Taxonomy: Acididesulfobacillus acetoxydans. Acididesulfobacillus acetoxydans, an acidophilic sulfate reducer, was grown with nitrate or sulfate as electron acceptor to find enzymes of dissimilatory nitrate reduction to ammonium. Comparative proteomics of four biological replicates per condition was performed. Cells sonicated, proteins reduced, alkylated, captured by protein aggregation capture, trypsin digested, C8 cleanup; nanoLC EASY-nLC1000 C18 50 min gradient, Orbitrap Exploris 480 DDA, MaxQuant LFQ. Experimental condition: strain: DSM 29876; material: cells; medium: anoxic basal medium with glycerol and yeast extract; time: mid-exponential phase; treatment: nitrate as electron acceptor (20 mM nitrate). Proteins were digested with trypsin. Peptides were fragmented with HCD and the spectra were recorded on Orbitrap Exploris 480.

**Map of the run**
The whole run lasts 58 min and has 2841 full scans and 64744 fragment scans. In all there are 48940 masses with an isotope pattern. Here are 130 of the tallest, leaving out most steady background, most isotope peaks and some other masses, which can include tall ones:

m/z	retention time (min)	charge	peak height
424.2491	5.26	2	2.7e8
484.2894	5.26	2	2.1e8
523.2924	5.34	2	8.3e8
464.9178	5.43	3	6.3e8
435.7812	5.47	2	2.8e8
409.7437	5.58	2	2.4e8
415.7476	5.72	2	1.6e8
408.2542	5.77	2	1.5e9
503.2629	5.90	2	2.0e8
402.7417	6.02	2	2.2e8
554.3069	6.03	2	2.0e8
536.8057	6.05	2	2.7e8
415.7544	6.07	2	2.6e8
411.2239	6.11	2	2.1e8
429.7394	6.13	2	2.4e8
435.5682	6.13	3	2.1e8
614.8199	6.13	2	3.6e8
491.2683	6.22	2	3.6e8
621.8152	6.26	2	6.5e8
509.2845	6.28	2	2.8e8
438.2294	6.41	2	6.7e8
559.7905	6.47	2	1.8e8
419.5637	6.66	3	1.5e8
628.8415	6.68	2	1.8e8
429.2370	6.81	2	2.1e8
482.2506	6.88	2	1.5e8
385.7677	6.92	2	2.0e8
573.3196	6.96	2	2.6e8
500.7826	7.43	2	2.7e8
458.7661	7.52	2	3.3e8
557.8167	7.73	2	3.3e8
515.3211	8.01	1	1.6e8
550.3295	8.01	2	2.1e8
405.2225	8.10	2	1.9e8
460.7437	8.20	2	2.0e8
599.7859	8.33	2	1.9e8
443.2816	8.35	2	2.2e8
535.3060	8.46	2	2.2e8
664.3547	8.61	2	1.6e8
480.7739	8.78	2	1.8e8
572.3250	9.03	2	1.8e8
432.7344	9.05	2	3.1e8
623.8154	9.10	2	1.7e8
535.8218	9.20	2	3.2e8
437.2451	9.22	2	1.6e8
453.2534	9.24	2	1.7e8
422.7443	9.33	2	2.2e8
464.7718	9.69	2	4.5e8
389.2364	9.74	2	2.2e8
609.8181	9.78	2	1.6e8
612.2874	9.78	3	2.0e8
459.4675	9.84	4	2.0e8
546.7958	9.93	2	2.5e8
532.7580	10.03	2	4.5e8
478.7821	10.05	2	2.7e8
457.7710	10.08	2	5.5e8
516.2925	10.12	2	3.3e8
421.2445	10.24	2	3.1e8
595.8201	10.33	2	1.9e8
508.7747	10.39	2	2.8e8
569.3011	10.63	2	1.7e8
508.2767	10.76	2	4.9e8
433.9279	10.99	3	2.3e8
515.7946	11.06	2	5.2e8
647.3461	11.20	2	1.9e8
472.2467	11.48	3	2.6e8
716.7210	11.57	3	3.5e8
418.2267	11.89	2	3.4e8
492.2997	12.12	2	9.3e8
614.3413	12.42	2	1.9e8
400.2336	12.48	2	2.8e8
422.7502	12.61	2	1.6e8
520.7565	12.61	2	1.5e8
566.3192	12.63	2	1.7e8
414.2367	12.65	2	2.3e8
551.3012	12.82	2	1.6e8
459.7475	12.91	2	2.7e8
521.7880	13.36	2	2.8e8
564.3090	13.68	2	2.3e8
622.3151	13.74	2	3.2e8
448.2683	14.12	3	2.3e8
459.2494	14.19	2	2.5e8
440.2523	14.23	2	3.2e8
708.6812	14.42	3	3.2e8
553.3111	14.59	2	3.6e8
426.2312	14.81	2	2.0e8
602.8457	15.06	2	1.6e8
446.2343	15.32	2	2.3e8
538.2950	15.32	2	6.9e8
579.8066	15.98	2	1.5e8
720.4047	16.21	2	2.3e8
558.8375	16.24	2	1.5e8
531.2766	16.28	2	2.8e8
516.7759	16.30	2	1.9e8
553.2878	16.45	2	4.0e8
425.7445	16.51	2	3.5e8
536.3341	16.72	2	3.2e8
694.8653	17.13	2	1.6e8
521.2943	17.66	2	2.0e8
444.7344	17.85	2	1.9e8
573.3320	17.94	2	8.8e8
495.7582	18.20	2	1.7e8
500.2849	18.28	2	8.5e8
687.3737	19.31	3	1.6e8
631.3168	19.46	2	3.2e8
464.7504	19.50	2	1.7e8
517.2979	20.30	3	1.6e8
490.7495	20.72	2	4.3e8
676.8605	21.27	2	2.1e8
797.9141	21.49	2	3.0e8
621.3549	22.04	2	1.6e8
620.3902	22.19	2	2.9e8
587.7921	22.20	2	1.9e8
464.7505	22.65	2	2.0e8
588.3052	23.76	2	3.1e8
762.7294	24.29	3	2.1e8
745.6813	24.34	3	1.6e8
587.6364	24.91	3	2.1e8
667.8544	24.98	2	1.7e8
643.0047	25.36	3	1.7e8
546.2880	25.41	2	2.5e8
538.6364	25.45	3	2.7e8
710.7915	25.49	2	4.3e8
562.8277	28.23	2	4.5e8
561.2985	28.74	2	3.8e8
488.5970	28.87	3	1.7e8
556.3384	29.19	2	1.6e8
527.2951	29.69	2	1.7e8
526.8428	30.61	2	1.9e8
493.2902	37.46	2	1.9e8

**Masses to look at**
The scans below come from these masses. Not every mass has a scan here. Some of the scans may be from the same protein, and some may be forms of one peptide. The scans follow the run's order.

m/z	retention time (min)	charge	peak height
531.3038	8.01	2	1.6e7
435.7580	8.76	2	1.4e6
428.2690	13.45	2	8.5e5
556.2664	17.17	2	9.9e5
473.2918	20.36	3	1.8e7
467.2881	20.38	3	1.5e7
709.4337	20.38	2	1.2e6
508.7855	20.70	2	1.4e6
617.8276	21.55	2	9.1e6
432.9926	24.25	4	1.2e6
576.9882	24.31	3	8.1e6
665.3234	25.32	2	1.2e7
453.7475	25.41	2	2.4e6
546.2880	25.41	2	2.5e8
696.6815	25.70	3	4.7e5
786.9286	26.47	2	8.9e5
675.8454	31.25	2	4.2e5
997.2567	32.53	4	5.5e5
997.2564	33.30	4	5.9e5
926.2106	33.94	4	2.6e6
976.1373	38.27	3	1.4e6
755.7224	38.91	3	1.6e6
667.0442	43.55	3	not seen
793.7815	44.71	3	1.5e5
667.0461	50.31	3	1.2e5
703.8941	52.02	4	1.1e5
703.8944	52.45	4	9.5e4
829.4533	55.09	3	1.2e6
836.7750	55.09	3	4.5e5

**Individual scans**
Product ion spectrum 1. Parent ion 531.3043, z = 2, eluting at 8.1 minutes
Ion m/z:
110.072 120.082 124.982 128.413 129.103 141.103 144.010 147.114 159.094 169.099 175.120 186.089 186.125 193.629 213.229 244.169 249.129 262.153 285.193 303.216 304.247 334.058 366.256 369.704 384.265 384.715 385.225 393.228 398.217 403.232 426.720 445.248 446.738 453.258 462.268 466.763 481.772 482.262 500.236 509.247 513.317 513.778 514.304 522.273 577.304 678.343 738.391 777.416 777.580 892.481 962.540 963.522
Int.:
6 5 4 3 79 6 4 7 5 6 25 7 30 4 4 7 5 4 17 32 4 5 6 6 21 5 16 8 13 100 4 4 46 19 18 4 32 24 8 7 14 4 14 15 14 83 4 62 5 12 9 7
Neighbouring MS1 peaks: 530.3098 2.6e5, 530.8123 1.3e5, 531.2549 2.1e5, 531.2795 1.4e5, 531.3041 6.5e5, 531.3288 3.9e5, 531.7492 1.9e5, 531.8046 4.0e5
Proposed peptide: VGKVTDSLSR (prob. 99%)
Matched peaks:
- y6, 678.343
- a2, 129.103
- y7, 777.416
- y9++, 481.772
- int. GK, 186.125
- y1, 175.120
- b4, 384.265
- y8++, 453.258
- y4, 462.268
- b3, 285.193
- y5, 577.304
- y9, 962.540
- b4-H2O, 366.256
- y2, 262.153
- y4-NH3, 445.248

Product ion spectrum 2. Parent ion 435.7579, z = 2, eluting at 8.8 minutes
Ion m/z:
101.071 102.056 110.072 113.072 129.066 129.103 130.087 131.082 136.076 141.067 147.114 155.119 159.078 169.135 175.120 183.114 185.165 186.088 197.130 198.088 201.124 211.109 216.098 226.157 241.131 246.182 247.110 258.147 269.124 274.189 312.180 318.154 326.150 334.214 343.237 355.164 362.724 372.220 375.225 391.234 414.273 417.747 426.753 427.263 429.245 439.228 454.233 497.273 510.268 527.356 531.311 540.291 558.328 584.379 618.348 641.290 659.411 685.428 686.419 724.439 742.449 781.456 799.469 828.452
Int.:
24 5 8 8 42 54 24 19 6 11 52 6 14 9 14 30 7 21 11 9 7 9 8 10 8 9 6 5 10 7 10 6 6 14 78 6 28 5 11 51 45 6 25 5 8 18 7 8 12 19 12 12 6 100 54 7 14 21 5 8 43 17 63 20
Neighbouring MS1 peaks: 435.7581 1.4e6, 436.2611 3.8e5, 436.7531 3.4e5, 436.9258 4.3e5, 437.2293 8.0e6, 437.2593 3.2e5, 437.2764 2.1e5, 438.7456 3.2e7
Proposed peptide: AGGTGLAPVK (prob. 99%)
Matched peaks:
- y6, 584.379
- y3, 343.237
- y9, 799.469
- y1-H2O, 129.103
- y1, 147.114
- y9-H2O++, 391.234
- y4, 414.273
- y8, 742.449
- b2, 129.066
- y8-H2O++, 362.724
- parent-H2O++, 426.753
- y1-NH3, 130.087
- a2, 101.071
- b3, 186.088
- y7, 685.428
- y5, 527.356
- int. GT-CO, 131.082
- b6-H2O, 439.228
- y9-H2O, 781.456
- int. GT, 159.078
- y7-H2O++, 334.214
- b7-H2O, 510.268
- int. GT-H2O, 141.067
- int. PV, 197.130
- b4-H2O, 269.124
- y2, 246.182
- int. GGT-H2O, 198.088
- int. PV-CO, 169.135
- y8-H2O, 724.439
- int. GGT, 216.098
- b5-H2O, 326.150

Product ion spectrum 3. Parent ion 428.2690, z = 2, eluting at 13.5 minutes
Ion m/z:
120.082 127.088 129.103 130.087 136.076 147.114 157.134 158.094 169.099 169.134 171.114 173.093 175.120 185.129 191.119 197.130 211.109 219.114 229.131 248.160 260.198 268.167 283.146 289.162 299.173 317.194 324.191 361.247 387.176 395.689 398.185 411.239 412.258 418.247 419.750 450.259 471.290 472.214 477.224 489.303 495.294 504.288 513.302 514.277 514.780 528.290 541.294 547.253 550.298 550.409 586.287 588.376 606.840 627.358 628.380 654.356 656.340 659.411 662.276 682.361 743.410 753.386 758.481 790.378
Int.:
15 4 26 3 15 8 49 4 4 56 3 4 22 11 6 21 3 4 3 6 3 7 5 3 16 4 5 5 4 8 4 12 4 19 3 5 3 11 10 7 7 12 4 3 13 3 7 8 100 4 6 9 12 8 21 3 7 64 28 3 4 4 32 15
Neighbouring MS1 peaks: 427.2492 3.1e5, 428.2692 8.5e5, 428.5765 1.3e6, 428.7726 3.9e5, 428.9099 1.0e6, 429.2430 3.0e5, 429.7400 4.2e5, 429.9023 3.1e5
Proposed peptide: PVAVQLTK (prob. 99%)
Matched peaks:
- y6, 659.411
- a2, 169.134
- y7, 758.481
- y1-H2O, 129.103
- b2, 197.130
- int. AVQ, 299.173
- y5, 588.376
- y1, 147.114
- b3, 268.167
- b5, 495.294
- y4, 489.303
- y2, 248.160
- y3, 361.247
- int. AVQL, 412.258
- y1-NH3, 130.087
- y4-H2O, 471.290

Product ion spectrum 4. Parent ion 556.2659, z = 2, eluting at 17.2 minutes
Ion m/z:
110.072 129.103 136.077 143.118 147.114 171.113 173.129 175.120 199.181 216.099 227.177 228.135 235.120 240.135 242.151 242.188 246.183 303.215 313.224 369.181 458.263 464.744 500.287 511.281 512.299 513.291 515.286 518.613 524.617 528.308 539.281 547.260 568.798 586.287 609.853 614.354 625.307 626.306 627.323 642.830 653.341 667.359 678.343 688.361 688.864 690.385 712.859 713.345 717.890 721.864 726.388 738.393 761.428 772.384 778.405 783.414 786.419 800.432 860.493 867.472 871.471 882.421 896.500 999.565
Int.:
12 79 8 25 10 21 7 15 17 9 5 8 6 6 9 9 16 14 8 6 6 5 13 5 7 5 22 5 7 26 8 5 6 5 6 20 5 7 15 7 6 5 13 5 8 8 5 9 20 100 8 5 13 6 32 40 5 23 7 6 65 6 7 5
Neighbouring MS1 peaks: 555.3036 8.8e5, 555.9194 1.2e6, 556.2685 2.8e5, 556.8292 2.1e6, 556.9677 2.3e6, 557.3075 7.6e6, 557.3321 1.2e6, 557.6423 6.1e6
Proposed peptide: QTAADWTYR (prob. 90%)
Matched peaks:
- y1, 175.120
- immonium Y, 136.077
- y7, 882.421
- y4, 625.307
- parent-H2O++, 547.260
Looks chimeric with: LKAWVGPDVK (2+), giving y1 147.114, b2 242.188, y2 246.183, b3 313.224, y4 458.263, y5 515.286, y6 614.354, y7 800.432, b8 867.472, y8 871.471, y9 999.565

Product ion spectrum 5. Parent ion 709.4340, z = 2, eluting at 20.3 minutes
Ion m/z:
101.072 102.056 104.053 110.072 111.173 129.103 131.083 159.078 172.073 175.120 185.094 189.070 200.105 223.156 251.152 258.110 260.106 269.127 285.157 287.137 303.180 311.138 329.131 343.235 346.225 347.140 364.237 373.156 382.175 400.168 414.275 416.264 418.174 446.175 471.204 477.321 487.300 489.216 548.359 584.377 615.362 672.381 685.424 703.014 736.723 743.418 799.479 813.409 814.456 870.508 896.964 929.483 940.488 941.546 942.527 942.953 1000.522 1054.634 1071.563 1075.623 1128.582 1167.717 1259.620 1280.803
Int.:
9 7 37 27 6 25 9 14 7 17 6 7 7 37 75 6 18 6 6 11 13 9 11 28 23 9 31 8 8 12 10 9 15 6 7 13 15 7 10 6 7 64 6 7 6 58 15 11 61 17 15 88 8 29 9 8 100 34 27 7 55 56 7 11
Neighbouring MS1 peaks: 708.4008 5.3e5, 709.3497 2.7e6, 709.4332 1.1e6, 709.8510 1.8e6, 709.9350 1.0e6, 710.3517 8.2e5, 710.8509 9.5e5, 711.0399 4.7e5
Against scan 2, this peptide measures about 547.35 Da heavier. The peaks in common include scan 2's y3, y4, y6, y7 and y9.
Proposed peptide: HLIIAAGGTGLAPVK (prob. 99%)
Matched peaks:
- b2, 251.152
- y13, 1167.717
- a2, 223.156
- y12, 1054.634
- b3, 364.237
- y11, 941.546
- y3, 343.235
- immonium H, 110.072
- y1-H2O, 129.103
- b3-H2O, 346.225
- y10, 870.508
- y9, 799.479
- b4, 477.321
- y14, 1280.803
- int. AGGT, 287.137
- y4, 414.275
- b5, 548.359
- b12, 1075.623
- int. AAG, 200.105
- y6, 584.377
- y7, 685.424
Looks chimeric with: SAMGAADAAGQALGAR (2+), giving b2 159.078, y1 175.120, y3 303.180, b4 347.140, y4 416.264, y5 487.300, b6 489.216, y6 615.362, y7 672.381, y8 743.418, y9 814.456, y10 929.483, y11 1000.522, y12 1071.563, y13 1128.582, y14 1259.620

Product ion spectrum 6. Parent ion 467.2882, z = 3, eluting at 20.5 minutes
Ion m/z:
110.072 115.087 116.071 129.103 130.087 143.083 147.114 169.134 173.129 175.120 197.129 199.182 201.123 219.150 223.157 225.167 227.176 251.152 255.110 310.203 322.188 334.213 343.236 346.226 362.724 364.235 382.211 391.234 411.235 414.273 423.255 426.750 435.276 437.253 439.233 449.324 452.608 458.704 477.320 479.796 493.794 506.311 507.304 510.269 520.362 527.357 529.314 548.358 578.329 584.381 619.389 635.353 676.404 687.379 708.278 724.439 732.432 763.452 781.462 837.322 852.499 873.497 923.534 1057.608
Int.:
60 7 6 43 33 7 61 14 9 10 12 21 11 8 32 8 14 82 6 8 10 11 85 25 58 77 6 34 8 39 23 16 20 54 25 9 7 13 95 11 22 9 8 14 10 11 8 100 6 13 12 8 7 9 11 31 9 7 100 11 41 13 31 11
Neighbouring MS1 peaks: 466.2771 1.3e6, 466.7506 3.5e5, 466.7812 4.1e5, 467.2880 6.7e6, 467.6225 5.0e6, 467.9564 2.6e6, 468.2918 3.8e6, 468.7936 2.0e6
Compared with scan 5, the neutral mass is about 18.01 Da lighter. Shared peaks include scan 5's b2, b3, b4, b5, y3, y4 and y6. Shifted by that mass: that scan's y9 to 781.462, y10 to 852.499, y11 to 923.534.
Proposed peptide: HLIIAAGGT[-18.0106]GLAPVK (prob. 90%)
Matched peaks:
- b5, 548.358
- y9, 781.462
- b4, 477.320
- y3, 343.236
- b2, 251.152
- b3, 364.235
- y1, 147.114
- immonium H, 110.072
- y8++, 362.724
- b10++, 437.253
- y1-H2O, 129.103
- y10, 852.499
- y4, 414.273
- y9++, 391.234
- y1-NH3, 130.087
- a2, 223.157
- y8, 724.439
- y11, 923.534
- b3-H2O, 346.226
- b11++, 493.794
- int. LI-CO, 199.182
- y10++, 426.750
- int. LI, 227.176
- int. PV-CO, 169.134
- b10, 873.497
- y6, 584.381
- int. PV, 197.129
- b6, 619.389
- y7++, 334.213
- y5, 527.357
- a5, 520.362
- a4, 449.324
- b12++, 529.314
- b6++, 310.203
- int. AA-CO, 115.087
- int. AA, 143.083
- y9-H2O, 763.452
- int. GGT[-18.0106]G, 255.110

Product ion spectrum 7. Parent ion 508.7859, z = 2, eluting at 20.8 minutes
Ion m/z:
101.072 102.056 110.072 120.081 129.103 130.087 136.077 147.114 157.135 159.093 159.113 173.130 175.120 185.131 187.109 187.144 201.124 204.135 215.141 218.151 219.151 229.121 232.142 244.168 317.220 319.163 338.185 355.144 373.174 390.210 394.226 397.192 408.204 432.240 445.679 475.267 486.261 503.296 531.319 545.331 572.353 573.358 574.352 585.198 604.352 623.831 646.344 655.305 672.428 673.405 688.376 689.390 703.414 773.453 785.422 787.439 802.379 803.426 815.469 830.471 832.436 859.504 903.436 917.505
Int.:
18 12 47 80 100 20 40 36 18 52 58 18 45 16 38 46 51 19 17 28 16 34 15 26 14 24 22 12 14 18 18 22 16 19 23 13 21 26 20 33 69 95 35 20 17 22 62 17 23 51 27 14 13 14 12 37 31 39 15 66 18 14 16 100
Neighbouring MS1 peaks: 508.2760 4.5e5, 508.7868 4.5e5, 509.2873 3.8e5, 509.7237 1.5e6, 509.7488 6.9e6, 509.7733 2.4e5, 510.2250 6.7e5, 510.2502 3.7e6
Proposed peptide: VSGDILLDGK (prob. 99%)
Matched peaks:
- y1-H2O, 129.103
- y9, 917.505
- y8, 830.471
- a2, 159.113
- b2, 187.109
- y1, 147.114
- y5, 545.331
- y3, 319.163
- y1-NH3, 130.087
- y2, 204.135
- y4, 432.240
- int. SGDI, 373.174
- y7, 773.453

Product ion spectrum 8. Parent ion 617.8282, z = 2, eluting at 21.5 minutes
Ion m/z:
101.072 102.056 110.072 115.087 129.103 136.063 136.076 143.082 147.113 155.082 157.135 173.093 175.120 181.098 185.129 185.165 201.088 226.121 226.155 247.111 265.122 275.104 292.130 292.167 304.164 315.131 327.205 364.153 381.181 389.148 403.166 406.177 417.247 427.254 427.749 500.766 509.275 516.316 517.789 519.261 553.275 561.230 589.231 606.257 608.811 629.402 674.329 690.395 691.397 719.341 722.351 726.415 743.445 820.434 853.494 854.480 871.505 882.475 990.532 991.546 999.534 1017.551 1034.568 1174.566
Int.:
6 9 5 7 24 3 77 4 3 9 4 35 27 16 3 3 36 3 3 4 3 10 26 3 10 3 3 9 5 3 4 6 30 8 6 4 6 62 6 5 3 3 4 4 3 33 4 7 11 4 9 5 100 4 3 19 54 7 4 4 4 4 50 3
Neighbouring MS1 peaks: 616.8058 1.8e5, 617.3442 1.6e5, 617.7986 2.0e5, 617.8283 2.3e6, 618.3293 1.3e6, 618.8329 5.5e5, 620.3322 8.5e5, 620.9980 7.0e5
Proposed peptide: AEYQNIVLER (prob. 99%)
Matched peaks:
- y6, 743.445
- immonium Y, 136.076
- y4, 516.316
- y7, 871.505
- y8, 1034.568
- b2, 201.088
- a2, 173.093
- y5, 629.402
- y3, 417.247
- y1, 175.120
- int. YQ, 292.130
- y7-NH3, 854.480
- y2, 304.164
- immonium E, 102.056
- b3, 364.153
- y7-H2O++, 427.254
- y8-NH3++, 509.275
- immonium Q, 101.072
- y8++, 517.789
- int. YQN, 406.177
- y6-NH3, 726.415
- int. YQNI, 519.261
- y8-NH3, 1017.551
- b6, 719.341
- b5-NH3, 589.231
- b5, 606.257
- int. NIV, 327.205
- y7-H2O, 853.494

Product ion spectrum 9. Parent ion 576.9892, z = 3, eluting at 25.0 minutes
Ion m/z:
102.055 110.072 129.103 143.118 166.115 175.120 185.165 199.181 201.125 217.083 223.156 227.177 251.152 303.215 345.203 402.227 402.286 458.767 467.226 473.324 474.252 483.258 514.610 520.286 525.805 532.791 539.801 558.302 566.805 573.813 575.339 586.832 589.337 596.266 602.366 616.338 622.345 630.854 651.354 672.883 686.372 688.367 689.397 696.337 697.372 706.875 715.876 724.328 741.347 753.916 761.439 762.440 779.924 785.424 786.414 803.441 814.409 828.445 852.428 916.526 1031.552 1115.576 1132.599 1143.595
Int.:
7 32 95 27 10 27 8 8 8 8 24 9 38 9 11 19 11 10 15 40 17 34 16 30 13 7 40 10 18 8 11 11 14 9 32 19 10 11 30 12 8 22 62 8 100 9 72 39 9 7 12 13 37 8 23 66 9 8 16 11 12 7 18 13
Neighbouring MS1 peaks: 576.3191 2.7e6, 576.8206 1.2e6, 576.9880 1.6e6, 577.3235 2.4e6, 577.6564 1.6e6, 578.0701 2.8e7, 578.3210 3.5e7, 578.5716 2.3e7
Proposed peptide: GLKEEQVWVSLERR (prob. 90%)
Matched peaks:
- y11++, 715.876
- y12++, 779.924
- y12+++, 520.286
- y10++, 651.354
- a2, 143.118
- y1, 175.120
- y9++, 586.832
- y2++, 166.115
- y11-H2O++, 706.875
- immonium E, 102.055

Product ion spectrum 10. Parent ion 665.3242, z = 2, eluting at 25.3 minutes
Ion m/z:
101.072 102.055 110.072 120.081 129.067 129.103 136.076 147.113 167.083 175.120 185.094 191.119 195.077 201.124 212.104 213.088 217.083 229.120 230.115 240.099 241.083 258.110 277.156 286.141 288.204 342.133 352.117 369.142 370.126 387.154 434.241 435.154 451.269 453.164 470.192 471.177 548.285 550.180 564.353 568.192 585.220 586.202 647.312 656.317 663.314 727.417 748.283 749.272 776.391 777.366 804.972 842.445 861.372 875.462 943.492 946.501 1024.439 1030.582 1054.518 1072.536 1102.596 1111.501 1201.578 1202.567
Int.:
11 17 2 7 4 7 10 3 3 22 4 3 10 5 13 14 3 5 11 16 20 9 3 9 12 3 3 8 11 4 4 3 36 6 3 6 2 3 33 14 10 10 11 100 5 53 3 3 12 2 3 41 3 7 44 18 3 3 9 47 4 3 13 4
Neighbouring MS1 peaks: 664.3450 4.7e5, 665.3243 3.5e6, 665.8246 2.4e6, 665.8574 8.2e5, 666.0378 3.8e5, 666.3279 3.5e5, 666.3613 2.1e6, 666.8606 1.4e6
Proposed peptide: QEETDYLYLR (prob. 99%)
Matched peaks:
- parent-H2O++, 656.317
- y5, 727.417
- y8, 1072.536
- y7, 943.492
- y6, 842.445
- y3, 451.269
- y4, 564.353
- y1, 175.120
- b2-NH3, 241.083
- immonium E, 102.055
- b2-H2O, 240.099
- y9, 1201.578
- y2, 288.204
- a1, 101.072
- a2, 230.115
- b3-NH3, 370.126
- immonium Y, 136.076
- b5-NH3, 586.202
- b5-H2O, 585.220
- b2, 258.110
- y8-H2O, 1054.518
- b3-H2O, 369.142
- b4-NH3, 471.177
- y3-NH3, 434.241
- b3, 387.154
- b7-H2O, 861.372
- b4-H2O, 470.192
- b6-NH3, 749.272
- b8-H2O, 1024.439
- int. TD, 217.083
- int. YL, 277.156
- b6-H2O, 748.283
Looks chimeric with: DLGVAVLDNSTAR (2+), giving b2 229.120, b3 286.141, y5 548.285, y7 776.391, y8 875.462, y9 946.501, y11 1102.596

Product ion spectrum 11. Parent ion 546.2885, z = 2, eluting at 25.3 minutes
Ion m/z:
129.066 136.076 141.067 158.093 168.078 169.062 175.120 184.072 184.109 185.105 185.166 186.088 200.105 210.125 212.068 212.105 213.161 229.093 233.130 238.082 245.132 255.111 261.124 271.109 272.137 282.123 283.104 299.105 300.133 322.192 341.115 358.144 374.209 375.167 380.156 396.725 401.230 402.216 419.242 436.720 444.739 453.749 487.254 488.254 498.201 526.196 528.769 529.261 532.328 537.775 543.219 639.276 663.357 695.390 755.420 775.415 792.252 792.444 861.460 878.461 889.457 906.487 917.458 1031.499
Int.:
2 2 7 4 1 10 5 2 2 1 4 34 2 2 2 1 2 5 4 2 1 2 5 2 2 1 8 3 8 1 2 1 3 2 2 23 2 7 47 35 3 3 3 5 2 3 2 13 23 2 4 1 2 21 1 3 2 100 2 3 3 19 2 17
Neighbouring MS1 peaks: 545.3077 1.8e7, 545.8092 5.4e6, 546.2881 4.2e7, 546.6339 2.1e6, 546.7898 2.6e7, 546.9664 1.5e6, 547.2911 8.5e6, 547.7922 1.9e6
Proposed peptide: ANNPYLPFR (prob. 99%)
Matched peaks:
- y6, 792.444
- y3, 419.242
- b2, 186.088
- y4, 532.328
- y6++, 396.725
- y5, 695.390
- y7, 906.487
- b2-NH3, 169.062
- b3, 300.133
- b3-NH3, 283.104
- y3-NH3, 402.216
- int. PY, 261.124
- int. NPYL, 488.254
- y1, 175.120
- int. NN, 229.093
- int. PY-CO, 233.130
- a2, 158.093
- b5-NH3, 543.219
- int. PYL, 374.209
- y7-NH3, 889.457
- y7++, 453.749
- y6-NH3, 775.415
- int. NPY, 375.167
- b4-NH3, 380.156
- immonium Y, 136.076
- parent-NH3++, 537.775
- a3, 272.137
- int. NP-CO, 184.109
- b8, 917.458
- y3-H2O, 401.230
- b3-H2O, 282.123
- int. NP, 212.105
- y2, 322.192
- b2-H2O, 168.078

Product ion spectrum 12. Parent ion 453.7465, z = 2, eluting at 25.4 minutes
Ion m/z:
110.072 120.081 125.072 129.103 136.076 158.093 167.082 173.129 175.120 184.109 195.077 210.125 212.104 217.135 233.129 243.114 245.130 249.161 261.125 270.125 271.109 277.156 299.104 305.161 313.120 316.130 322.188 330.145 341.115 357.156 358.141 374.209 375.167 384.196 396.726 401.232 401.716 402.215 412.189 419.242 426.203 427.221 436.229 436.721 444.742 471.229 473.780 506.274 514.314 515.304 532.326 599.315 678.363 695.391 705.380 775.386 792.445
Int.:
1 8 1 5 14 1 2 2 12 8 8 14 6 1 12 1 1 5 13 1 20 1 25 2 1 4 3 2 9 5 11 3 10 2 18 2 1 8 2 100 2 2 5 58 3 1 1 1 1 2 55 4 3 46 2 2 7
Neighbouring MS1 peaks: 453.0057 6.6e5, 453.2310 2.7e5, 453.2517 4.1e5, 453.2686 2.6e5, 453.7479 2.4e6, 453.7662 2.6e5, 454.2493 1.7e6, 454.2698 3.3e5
Compared with scan 11, this peptide measures about 185.08 Da lighter. The two peak together, so the shorter may have broken off the longer in the ion source. Recurring here: scan 11's y1, y2, y3, y4, y5, y6 and y6++.
Proposed peptide: NPYLPFR (prob. 99%)
Matched peaks:
- y3, 419.242
- y4, 532.326
- y5, 695.391
- y6++, 396.726
- immonium Y, 136.076
- int. PY, 261.125
- int. PY-CO, 233.129
- y1, 175.120
- b3-NH3, 358.141
- b3, 375.167
- a2, 184.109
- b2-NH3, 195.077
- immonium F, 120.081
- y3-NH3, 402.215
- y6, 792.445
- b2, 212.104
- int. YL-CO, 249.161
- b3-H2O, 357.156
- int. PYL, 374.209
- y2, 322.188
- y5-NH3, 678.363
- parent-H2O++, 444.742
- y3-H2O, 401.232
- y4-NH3, 515.304
- y2-NH3, 305.161
- y1-NH3, 158.093
- b4-NH3, 471.229
- int. YL, 277.156
- int. PF-CO, 217.135
- int. PF, 245.130
- y4-H2O, 514.314

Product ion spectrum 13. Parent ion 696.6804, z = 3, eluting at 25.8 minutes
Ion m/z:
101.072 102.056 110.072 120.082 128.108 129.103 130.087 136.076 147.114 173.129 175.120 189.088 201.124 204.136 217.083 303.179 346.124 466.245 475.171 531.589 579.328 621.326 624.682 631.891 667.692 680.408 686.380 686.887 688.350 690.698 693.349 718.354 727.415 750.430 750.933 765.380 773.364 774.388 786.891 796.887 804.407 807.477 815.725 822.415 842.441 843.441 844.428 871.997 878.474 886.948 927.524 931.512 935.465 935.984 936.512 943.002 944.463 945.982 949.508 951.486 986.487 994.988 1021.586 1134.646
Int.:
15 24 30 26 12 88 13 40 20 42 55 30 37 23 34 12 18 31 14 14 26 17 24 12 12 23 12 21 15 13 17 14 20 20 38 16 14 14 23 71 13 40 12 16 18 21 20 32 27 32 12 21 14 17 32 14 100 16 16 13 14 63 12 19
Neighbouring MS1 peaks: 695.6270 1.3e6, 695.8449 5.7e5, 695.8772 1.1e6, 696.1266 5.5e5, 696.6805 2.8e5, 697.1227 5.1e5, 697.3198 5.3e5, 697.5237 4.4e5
Compared with scan 10, the neutral mass is about 758.39 Da heavier. Shared peaks include that scan's y1, y5 and y6.
Proposed peptide: VTDSLSRQEETDYLYLR (prob. 99%)
Matched peaks:
- y15++, 944.463
- y16++, 994.988
- y1, 175.120
- a2, 173.129
- immonium Y, 136.076
- b2, 201.124
- y14++, 886.948
- immonium E, 102.056
- y12++, 786.891
- y13++, 843.441
- y5, 727.415
- y6, 842.441
- int. ETD, 346.124
- immonium Q, 101.072
- y16-NH3++, 986.487
- y15-H2O++, 935.465
- int. EETD, 475.171

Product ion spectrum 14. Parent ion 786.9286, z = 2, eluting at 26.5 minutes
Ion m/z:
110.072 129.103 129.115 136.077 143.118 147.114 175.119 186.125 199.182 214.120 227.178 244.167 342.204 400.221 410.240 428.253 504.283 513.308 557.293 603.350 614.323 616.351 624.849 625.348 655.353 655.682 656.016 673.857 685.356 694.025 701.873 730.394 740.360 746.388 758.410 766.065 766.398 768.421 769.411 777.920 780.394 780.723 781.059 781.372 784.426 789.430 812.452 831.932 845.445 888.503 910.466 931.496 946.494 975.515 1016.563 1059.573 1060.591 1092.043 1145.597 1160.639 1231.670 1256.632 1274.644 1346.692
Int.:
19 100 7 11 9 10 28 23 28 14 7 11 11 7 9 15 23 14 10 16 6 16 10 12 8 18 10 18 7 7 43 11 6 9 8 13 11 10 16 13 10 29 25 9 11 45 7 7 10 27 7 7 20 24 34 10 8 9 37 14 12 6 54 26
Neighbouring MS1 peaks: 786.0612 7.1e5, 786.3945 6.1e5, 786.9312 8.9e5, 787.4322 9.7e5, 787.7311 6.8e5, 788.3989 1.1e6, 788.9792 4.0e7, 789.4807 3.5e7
Proposed peptide: GLKEEQVWVSLER (prob. 99%)
Matched peaks:
- y10, 1274.644
- y6, 789.430
- y11++, 701.873
- y9, 1145.597
- y8, 1016.563
- y1, 175.119
- y7, 888.503
- y4, 504.283
- y5, 603.350
- b4, 428.253
- parent-H2O++, 777.920
- b7, 784.426
- b5, 557.293
- b4-H2O, 410.240
- a2, 143.118
- y12++, 758.410
- y3-NH3, 400.221
- immonium R, 129.115
- b6, 685.356
- y10-H2O, 1256.632

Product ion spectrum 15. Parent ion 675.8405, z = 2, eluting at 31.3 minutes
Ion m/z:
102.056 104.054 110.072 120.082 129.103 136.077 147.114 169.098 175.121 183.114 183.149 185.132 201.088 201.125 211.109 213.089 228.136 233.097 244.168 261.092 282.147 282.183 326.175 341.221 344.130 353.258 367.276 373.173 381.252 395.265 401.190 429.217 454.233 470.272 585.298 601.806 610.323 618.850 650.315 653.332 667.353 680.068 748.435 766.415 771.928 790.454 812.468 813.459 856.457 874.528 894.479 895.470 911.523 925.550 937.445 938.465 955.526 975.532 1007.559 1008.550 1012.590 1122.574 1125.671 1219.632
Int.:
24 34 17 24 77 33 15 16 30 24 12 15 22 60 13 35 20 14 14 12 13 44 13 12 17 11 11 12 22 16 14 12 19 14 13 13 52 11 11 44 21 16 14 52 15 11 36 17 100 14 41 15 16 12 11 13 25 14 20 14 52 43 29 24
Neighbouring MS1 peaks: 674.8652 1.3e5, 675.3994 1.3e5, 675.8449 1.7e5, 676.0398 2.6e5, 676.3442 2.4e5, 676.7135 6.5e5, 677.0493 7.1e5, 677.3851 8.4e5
Proposed peptide: MPDLQLYDLSR (prob. 99%)
Matched peaks:
- y10++, 610.323
- y6, 766.415
- y5, 653.332
- y9, 1122.574
- y7, 894.479
- immonium M, 104.054
- immonium Y, 136.077
- y1, 175.121
- y10, 1219.632
- y8, 1007.559
- int. PDLQ, 454.233
- b3, 344.130
- int. PDL, 326.175
- y10-NH3++, 601.806

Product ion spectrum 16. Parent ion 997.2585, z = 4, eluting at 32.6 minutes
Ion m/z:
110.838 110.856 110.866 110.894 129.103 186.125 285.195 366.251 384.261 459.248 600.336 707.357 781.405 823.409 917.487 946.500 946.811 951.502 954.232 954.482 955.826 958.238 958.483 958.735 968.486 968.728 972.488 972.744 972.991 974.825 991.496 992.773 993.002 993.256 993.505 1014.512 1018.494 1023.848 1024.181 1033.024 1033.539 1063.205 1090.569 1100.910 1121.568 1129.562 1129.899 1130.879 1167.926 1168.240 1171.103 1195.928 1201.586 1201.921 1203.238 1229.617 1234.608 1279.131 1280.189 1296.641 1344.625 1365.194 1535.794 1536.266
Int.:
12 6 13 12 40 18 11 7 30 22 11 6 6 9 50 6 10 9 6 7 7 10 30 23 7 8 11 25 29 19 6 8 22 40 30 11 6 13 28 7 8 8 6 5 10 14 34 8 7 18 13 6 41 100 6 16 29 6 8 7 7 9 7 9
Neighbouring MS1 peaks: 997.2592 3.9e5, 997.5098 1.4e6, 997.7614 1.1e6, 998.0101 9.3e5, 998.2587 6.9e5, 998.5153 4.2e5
Proposed peptide: VGKVTDSLSRQEETDYLYLRGPYGHGFPLEQFAGR (prob. 90%)
Matched peaks:
- y31+++ iso1, 1201.921
- y8, 917.487
- y31+++, 1201.586
- a2, 129.103
- parent-NH3++++ iso1, 993.256
- y29+++ iso1, 1129.899
- b4, 384.261
- parent-NH3++++ iso2, 993.505
- y33++++ iso1, 958.483
- y32+++, 1234.608
- y34++++ iso2, 972.991
- b27+++ iso1, 1024.181
- y34++++ iso1, 972.744
- y33++++ iso2, 958.735
- parent-NH3++++, 993.002
- y8++, 459.248
- b26+++, 974.825
- y29+++, 1129.562
- b27+++, 1023.848
- y20++, 1171.103
- b6, 600.336
- b3, 285.195
- y34++++, 972.488
- y33++++, 958.238
- y10, 1121.568
- b15++, 823.409
- y17++, 951.502
- y18++, 1033.024
- b25+++, 955.826
- b4-H2O, 366.251
- y22++, 1279.131
- y6, 707.357

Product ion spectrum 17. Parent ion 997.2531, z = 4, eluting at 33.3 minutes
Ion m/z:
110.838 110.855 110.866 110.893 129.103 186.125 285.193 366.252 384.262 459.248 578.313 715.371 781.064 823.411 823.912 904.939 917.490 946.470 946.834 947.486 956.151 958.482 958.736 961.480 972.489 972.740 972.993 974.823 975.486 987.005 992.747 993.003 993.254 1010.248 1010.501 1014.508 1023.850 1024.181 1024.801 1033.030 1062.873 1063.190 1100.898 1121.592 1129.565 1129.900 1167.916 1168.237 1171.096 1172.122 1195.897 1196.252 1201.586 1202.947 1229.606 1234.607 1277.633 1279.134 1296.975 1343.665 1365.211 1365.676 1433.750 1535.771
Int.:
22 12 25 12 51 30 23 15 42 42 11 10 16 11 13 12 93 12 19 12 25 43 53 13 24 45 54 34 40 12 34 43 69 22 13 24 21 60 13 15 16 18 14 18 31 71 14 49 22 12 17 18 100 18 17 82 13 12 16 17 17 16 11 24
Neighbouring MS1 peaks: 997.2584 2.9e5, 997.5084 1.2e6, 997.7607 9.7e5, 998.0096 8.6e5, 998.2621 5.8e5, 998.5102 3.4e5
The same precursor as scan 16. Recurring here: that scan's y10, y18++, y20++, y22++, y29+++, y31+++, y32+++ and y34++++.
Proposed peptide: VGKVTDSLSRQEETDYLYLRGPYGHGFPLEQFAGR (prob. 90%)
Matched peaks:
- y31+++, 1201.586
- y8, 917.490
- y32+++, 1234.607
- y29+++ iso1, 1129.900
- parent-NH3++++ iso1, 993.254
- b27+++ iso1, 1024.181
- y34++++ iso2, 972.993
- a2, 129.103
- y34++++ iso1, 972.740
- parent-NH3++++, 993.003
- y8++, 459.248
- b4, 384.262
- b26+++, 974.823
- parent-H2O++++, 992.747
- y29+++, 1129.565
- int. GK, 186.125
- y34++++, 972.489
- b3, 285.193
- y20++, 1171.096
- b27+++, 1023.850
- y10, 1121.592
- y23++, 1343.665
- y20+++, 781.064
- y18++, 1033.030
- b4-H2O, 366.252
- y30+++, 1167.916
- b17++, 961.480
- b15++ iso1, 823.912
- b16++, 904.939
- y22++, 1279.134
- b15++, 823.411
- y5, 578.313
- b13++, 715.371

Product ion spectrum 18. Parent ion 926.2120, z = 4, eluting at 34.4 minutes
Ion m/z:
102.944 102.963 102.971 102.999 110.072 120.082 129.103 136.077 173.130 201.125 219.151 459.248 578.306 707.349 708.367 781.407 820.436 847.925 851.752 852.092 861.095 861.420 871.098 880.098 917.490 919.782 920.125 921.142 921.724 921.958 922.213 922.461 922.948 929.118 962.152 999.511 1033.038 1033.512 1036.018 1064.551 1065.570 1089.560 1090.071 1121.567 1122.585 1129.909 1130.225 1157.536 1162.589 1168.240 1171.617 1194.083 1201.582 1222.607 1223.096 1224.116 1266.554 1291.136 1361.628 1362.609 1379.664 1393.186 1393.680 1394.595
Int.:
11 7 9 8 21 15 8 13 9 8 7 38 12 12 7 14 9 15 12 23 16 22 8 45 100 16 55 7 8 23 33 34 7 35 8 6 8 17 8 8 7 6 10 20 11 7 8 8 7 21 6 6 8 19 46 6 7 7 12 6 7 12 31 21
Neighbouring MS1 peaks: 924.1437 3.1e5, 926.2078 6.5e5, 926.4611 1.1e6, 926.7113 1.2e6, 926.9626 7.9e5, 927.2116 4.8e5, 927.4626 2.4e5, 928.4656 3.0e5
Compared with scan 17, the neutral mass is about 284.16 Da lighter. The peaks in common include scan 17's y5, y8, y8++, y10, y18++ and y31+++. Moved by the same mass, divided by the ion's charge: scan 17's b26+++ to 880.098 (b23+++ here), b27+++ to 929.118 (b24+++ here).
Proposed peptide: VTDSLSRQEETDYLYLRGPYGHGFPLEQFAGR (prob. 90%)
Matched peaks:
- y8, 917.490
- b23+++, 880.098
- y8++, 459.248
- b24+++, 929.118
- parent-NH3++++ iso2, 922.461
- parent-NH3++++ iso1, 922.213
- b24++ iso1, 1393.680
- parent-NH3++++, 921.958
- immonium H, 110.072
- y10, 1121.567
- b21++, 1222.607
- b22+++, 861.095
- immonium F, 120.082
- immonium Y, 136.077
- b12, 1361.628
- y6, 707.349
- y5, 578.306
- b24++, 1393.186
- y19++ iso1, 1090.071
- y7, 820.436
- a2, 173.130
- b2, 201.125
- y9, 1064.551
- y31+++, 1201.582
- y18++, 1033.038
- parent-H2O++++, 921.724
- y20-NH3++, 1162.589
- b22++, 1291.136
- y19++, 1089.560
- b20++, 1194.083

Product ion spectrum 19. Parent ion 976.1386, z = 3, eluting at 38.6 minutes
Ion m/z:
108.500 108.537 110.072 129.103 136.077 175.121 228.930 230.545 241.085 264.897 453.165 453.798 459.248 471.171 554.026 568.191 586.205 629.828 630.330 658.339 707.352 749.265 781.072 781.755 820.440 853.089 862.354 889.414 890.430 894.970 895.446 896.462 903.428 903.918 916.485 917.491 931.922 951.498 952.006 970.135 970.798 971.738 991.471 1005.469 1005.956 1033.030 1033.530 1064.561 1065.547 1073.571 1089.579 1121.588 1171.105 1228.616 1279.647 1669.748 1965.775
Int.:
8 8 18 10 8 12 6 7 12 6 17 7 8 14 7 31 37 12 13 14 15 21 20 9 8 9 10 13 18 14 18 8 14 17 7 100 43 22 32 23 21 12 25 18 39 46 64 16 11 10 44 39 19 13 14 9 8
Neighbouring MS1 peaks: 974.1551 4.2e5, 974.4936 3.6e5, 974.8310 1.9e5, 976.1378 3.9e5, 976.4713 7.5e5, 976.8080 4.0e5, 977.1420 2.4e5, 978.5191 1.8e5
Compared with scan 18, this peptide measures about 775.42 Da lighter. The peaks in common include scan 18's y6, y7, y8, y8++, y9, y10, y18++ and y19++. Moved by the same mass, divided by the ion's charge: that scan's b12 to 586.205 (b5 here), b22++ to 903.428 (b15++ here), b24++ to 1005.469 (b17++ here).
Proposed peptide: [-17.0265]-QEETDYLYLRGPYGHGFPLEQFAGR (prob. 99%)
Matched peaks:
- y8, 917.491
- y18++ iso1, 1033.530
- y18++, 1033.030
- y19++, 1089.579
- b16++, 931.922
- y10, 1121.588
- b5, 586.205
- y17++ iso1, 952.006
- b5-H2O, 568.191
- parent-H2O+++, 970.135
- y17++, 951.498
- b6, 749.265
- y20++, 1171.105
- immonium H, 110.072
- b17++, 1005.469
- b4-H2O, 453.165
- y9, 1064.561
- y6, 707.352
- y12++, 658.339
- y16++, 894.970
- b4, 471.171
- b15++, 903.428
- y11++ iso1, 630.330
- y21++, 1228.616
- y1, 175.121
- y11++, 629.828
- b2, 241.085
- b7, 862.354
- y8++, 459.248
- y7, 820.440
- immonium Y, 136.077

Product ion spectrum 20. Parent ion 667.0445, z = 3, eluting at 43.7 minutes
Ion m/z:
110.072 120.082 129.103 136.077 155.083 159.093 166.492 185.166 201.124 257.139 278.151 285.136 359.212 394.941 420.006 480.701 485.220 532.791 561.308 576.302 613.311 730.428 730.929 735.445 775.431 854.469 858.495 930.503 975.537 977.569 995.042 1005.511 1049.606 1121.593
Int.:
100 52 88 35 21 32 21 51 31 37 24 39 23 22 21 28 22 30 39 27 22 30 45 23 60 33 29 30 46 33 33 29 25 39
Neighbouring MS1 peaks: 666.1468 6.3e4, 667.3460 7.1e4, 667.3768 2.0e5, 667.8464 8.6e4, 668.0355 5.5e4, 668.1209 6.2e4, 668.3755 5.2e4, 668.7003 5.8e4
Proposed peptide: HFAEKPGALAELTVLAGFK (prob. 90%)
Matched peaks:
- immonium H, 110.072
- y1-H2O, 129.103
- immonium F, 120.082
- b2, 285.136
- a2, 257.139
- y9, 977.569
- b10-NH3, 1005.511
- b11++, 576.302
- y7, 735.445
- b5, 613.311
- b4, 485.220

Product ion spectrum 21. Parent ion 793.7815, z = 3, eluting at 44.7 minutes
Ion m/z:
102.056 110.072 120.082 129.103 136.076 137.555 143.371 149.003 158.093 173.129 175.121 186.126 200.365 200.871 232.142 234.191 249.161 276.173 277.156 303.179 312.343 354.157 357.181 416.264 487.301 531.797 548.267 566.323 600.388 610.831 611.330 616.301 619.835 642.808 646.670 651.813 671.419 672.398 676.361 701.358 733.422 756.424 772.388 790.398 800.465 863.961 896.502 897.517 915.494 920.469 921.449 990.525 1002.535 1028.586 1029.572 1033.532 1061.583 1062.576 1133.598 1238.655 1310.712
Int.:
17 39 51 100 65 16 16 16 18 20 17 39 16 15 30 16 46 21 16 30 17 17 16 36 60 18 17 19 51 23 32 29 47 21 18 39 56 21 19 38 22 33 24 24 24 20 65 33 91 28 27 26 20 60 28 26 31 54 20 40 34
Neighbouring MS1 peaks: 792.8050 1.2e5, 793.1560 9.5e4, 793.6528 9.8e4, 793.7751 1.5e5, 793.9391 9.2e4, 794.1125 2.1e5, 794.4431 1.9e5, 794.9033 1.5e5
Proposed peptide: IGLVNHVYPSSALLDEALALAGR (prob. 99%)
Matched peaks:
- y9, 915.494
- b8, 896.502
- immonium Y, 136.076
- y5, 487.301
- y10, 1028.586
- y7, 671.419
- b10-H2O, 1062.576
- y6, 600.388
- b12++, 619.835
- b12, 1238.655
- immonium H, 110.072
- y4, 416.264
- b12-H2O++ iso1, 611.330
- y2, 232.142
- y3, 303.179
- y19-NH3++, 990.525
- y8, 800.465
- b12-H2O++, 610.831
- b7, 733.422
- y22++, 1133.598
- b13++, 676.361
- b10-H2O++, 531.797
- y1-NH3, 158.093
- y1, 175.121
- immonium E, 102.056

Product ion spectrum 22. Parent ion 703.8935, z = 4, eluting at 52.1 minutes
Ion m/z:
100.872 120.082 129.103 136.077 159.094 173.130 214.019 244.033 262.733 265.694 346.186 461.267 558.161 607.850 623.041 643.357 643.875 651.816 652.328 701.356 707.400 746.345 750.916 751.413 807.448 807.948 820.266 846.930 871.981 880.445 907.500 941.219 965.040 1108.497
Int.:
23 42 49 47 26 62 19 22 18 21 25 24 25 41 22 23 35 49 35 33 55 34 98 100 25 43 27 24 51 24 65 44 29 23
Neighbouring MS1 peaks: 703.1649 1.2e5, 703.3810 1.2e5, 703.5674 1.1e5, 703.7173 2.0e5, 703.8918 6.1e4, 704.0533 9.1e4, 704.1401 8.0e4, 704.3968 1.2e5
Proposed peptide: SLNALNTATLAELSQALTALAEDRAVR (prob. 90%)
Matched peaks:
- y14++ iso1, 751.413
- y14++, 750.916
- y17++, 907.500
- a2, 173.130
- y13++, 707.400
- y16++, 871.981
- y11++, 607.850

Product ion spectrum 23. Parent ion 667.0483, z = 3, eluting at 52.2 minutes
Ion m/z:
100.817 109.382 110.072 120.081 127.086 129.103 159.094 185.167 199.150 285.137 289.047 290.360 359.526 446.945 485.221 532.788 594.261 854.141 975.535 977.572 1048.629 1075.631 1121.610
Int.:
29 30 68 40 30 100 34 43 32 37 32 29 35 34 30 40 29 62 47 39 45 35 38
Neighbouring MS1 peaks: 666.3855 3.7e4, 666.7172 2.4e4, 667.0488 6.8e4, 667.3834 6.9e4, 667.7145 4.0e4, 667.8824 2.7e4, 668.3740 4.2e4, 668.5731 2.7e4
The same precursor as scan 20, but 8 min later. Shared peaks include that scan's b2, b4 and y9.
Proposed peptide: HFAEKPGALAELTVLAGFK (prob. 60%)
Matched peaks:
- y1-H2O, 129.103
- immonium H, 110.072
- immonium F, 120.081
- y9, 977.572
- b2, 285.137
- b4, 485.221

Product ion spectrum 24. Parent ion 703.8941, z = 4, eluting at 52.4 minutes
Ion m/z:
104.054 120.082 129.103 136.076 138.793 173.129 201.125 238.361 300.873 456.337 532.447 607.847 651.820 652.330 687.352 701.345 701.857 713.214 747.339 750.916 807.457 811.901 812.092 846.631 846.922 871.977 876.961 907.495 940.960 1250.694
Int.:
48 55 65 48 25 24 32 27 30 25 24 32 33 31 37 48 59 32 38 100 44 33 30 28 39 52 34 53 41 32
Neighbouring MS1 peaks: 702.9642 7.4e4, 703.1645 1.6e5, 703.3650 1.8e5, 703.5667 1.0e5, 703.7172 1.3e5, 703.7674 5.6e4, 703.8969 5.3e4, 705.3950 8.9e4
Same precursor as scan 22 and at about the same time. Shared peaks include that scan's y11++, y14++, y16++ and y17++.
Proposed peptide: SLNALNTATLAELSQALTALAEDRAVR (prob. 60%)
Matched peaks:
- y14++, 750.916
- y17++, 907.495
- y16++, 871.977
- y15++, 807.457
- y11++, 607.847
- b2, 201.125
- a2, 173.129

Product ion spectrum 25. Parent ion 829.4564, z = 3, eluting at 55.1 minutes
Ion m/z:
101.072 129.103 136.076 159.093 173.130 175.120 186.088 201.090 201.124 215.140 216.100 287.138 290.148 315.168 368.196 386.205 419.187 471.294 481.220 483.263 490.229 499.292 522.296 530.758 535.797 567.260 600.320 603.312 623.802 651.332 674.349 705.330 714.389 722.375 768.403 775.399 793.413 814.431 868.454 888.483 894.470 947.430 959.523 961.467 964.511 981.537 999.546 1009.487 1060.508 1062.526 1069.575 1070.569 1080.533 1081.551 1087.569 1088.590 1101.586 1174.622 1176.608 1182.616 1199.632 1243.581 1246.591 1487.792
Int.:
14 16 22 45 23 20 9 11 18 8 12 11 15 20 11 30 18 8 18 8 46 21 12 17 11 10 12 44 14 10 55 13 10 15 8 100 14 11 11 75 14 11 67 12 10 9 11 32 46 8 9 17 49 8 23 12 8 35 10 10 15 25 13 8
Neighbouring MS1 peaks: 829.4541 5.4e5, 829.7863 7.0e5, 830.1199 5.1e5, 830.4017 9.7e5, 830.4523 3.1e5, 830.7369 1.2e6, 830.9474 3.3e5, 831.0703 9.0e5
Proposed peptide: SLNALNTATLAELSQALTALAEDR (prob. 90%)
Matched peaks:
- y7, 775.399
- y8, 888.483
- y9, 959.523
- y6, 674.349
- y4, 490.229
- y5, 603.312
- y11, 1174.622
- b4, 386.205
- a2, 173.130
- y10, 1087.569
- b5, 499.292
- b3, 315.168
- y1, 175.120
- b2, 201.124
- y3, 419.187
- y2, 290.148
- b12, 1199.632
- immonium Q, 101.072
- int. NT, 216.100
- b4-H2O, 368.196
- b9-H2O, 868.454
- int. NTA, 287.138
- y3-H2O++, 201.090
- b10, 999.546
- b7, 714.389
- b12-NH3, 1182.616
- b10-H2O, 981.537
- int. NA, 186.088
- y10-H2O, 1069.575
- y14, 1487.792
- b8-NH3, 768.403
- a5, 471.294
- int. TL, 215.140
Looks chimeric with: IPENPHDSAVWYADTAAEFEVK (3+), giving y4 522.296, y6 722.375, y7 793.413, y9 1009.487, b10 1060.508, y10 1080.533, b11 1246.591

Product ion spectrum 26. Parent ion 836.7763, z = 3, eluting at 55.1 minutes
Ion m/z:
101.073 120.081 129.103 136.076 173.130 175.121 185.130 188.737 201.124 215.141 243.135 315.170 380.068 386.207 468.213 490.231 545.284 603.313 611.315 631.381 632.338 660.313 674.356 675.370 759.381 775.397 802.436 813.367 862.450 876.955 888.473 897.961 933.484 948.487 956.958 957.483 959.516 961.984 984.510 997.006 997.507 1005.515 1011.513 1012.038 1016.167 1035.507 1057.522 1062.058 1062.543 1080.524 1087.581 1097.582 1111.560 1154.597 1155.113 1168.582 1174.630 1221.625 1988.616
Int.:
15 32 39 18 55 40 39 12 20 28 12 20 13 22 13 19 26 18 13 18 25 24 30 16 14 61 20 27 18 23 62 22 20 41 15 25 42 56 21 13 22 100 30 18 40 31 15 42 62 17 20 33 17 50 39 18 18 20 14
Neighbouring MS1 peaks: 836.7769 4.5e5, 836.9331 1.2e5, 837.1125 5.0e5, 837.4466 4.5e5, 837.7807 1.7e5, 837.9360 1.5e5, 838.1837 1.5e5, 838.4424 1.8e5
Against scan 25, this peptide measures about 21.96 Da heavier. Shared peaks include that scan's y4, y5, y6, y7, y8, y9, y10 and y11.
Proposed peptide: SLNALNTATLAELSQALTALAEDR with a sodium ion in place of a proton (+21.982 Da) (unlocalised) (prob. 90%)
Matched peaks:
- y19++, 1005.515
- y8, 888.473
- y7, 775.397
- a2, 173.130
- y22++, 1154.597
- y20++, 1062.058
- y9, 959.516
- y18++, 948.487
- y1, 175.121
- int. AL, 185.130
- y21++, 1097.582
- y6, 674.356
- int. TL, 215.141
- y17++, 897.961
- y19-NH3++ iso1, 997.507
- b4, 386.207
- b2, 201.124
- y10, 1087.581
- b3, 315.170
- b12, 1221.625
- y4, 490.231
- y5, 603.313
- y16++, 862.450
- y11, 1174.630
- immonium Q, 101.073
- y19-NH3++, 997.006

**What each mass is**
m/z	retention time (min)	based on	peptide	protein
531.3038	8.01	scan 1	VGKVTDSLSR	Cytochrome-c3 hydrogenase, gamma subunit (A0A8S0VYM7)
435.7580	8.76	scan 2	AGGTGLAPVK	Cytochrome-c3 hydrogenase, gamma subunit (A0A8S0VYM7)
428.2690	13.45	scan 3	PVAVQLTK	short-chain-enoyl-CoA hydratase (A0A8S0W3R2)
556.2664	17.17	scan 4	QTAADWTYR	Cytochrome-c3 hydrogenase, gamma subunit (A0A8S0VYM7)
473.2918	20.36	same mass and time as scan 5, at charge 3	HLIIAAGGTGLAPVK	Cytochrome-c3 hydrogenase, gamma subunit (A0A8S0VYM7)
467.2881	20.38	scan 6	HLIIAAGGT[-18.0106]GLAPVK	Cytochrome-c3 hydrogenase, gamma subunit (A0A8S0VYM7)
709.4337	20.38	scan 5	HLIIAAGGTGLAPVK	Cytochrome-c3 hydrogenase, gamma subunit (A0A8S0VYM7)
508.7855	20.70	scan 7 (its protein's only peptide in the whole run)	VSGDILLDGK	Phosphate import ATP-binding protein PstB 2 (A0A8S0VW42) (rests on one peptide)
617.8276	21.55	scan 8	AEYQNIVLER	short-chain-enoyl-CoA hydratase (A0A8S0W3R2)
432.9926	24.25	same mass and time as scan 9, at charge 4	GLKEEQVWVSLERR	Cytochrome-c3 hydrogenase, gamma subunit (A0A8S0VYM7)
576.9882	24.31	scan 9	GLKEEQVWVSLERR	Cytochrome-c3 hydrogenase, gamma subunit (A0A8S0VYM7)
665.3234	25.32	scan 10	QEETDYLYLR	Cytochrome-c3 hydrogenase, gamma subunit (A0A8S0VYM7)
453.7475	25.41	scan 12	NPYLPFR	Cytochrome-c3 hydrogenase, gamma subunit (A0A8S0VYM7)
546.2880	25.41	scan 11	ANNPYLPFR	Cytochrome-c3 hydrogenase, gamma subunit (A0A8S0VYM7)
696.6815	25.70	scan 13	VTDSLSRQEETDYLYLR	Cytochrome-c3 hydrogenase, gamma subunit (A0A8S0VYM7)
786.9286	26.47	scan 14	GLKEEQVWVSLER	Cytochrome-c3 hydrogenase, gamma subunit (A0A8S0VYM7)
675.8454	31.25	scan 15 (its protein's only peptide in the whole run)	MPDLQLYDLSR	Dolichyl-phosphate-mannose-protein mannosyltransferase (A0A8S0X5W2) (rests on one peptide)
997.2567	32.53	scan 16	VGKVTDSLSRQEETDYLYLRGPYGHGFPLEQFAGR	Cytochrome-c3 hydrogenase, gamma subunit (A0A8S0VYM7)
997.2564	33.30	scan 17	VGKVTDSLSRQEETDYLYLRGPYGHGFPLEQFAGR	Cytochrome-c3 hydrogenase, gamma subunit (A0A8S0VYM7)
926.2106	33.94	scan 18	VTDSLSRQEETDYLYLRGPYGHGFPLEQFAGR	Cytochrome-c3 hydrogenase, gamma subunit (A0A8S0VYM7)
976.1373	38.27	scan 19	[-17.0265]-QEETDYLYLRGPYGHGFPLEQFAGR	Cytochrome-c3 hydrogenase, gamma subunit (A0A8S0VYM7)
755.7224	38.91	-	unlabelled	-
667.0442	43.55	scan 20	HFAEKPGALAELTVLAGFK	Cytochrome-c3 hydrogenase, gamma subunit (A0A8S0VYM7)
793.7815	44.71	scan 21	IGLVNHVYPSSALLDEALALAGR	short-chain-enoyl-CoA hydratase (A0A8S0W3R2)
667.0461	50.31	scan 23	HFAEKPGALAELTVLAGFK (uncertain)	Cytochrome-c3 hydrogenase, gamma subunit (A0A8S0VYM7), if the peptide is right
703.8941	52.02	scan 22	SLNALNTATLAELSQALTALAEDRAVR	short-chain-enoyl-CoA hydratase (A0A8S0W3R2)
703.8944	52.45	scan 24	SLNALNTATLAELSQALTALAEDRAVR (uncertain)	short-chain-enoyl-CoA hydratase (A0A8S0W3R2), if the peptide is right
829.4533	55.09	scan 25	SLNALNTATLAELSQALTALAEDR	short-chain-enoyl-CoA hydratase (A0A8S0W3R2)
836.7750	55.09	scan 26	SLNALNTATLAELSQALTALAEDR with a sodium ion in place of a proton (+21.982 Da) (unlocalised)	short-chain-enoyl-CoA hydratase (A0A8S0W3R2)

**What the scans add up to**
- Scans 1, 2, 4, 5, 6, 9, 10, 11, 12, 13, 14, 16, 17, 18, 19 and 20: 14 peptides of Cytochrome-c3 hydrogenase, gamma subunit (DEACI_4026, A0A8S0VYM7). These scans cover residues 2-10, 19-27, 69-118, 123-141 and 250-263 of its 298 residues. Scan 23 may belong here too.
- Scans 3, 8, 21, 22, 25 and 26: 5 peptides of short-chain-enoyl-CoA hydratase (DEACI_2589, A0A8S0W3R2). These scans cover residues 2-11, 25-51, 177-199 and 205-212 of its 261 residues. Scan 24 may belong here too.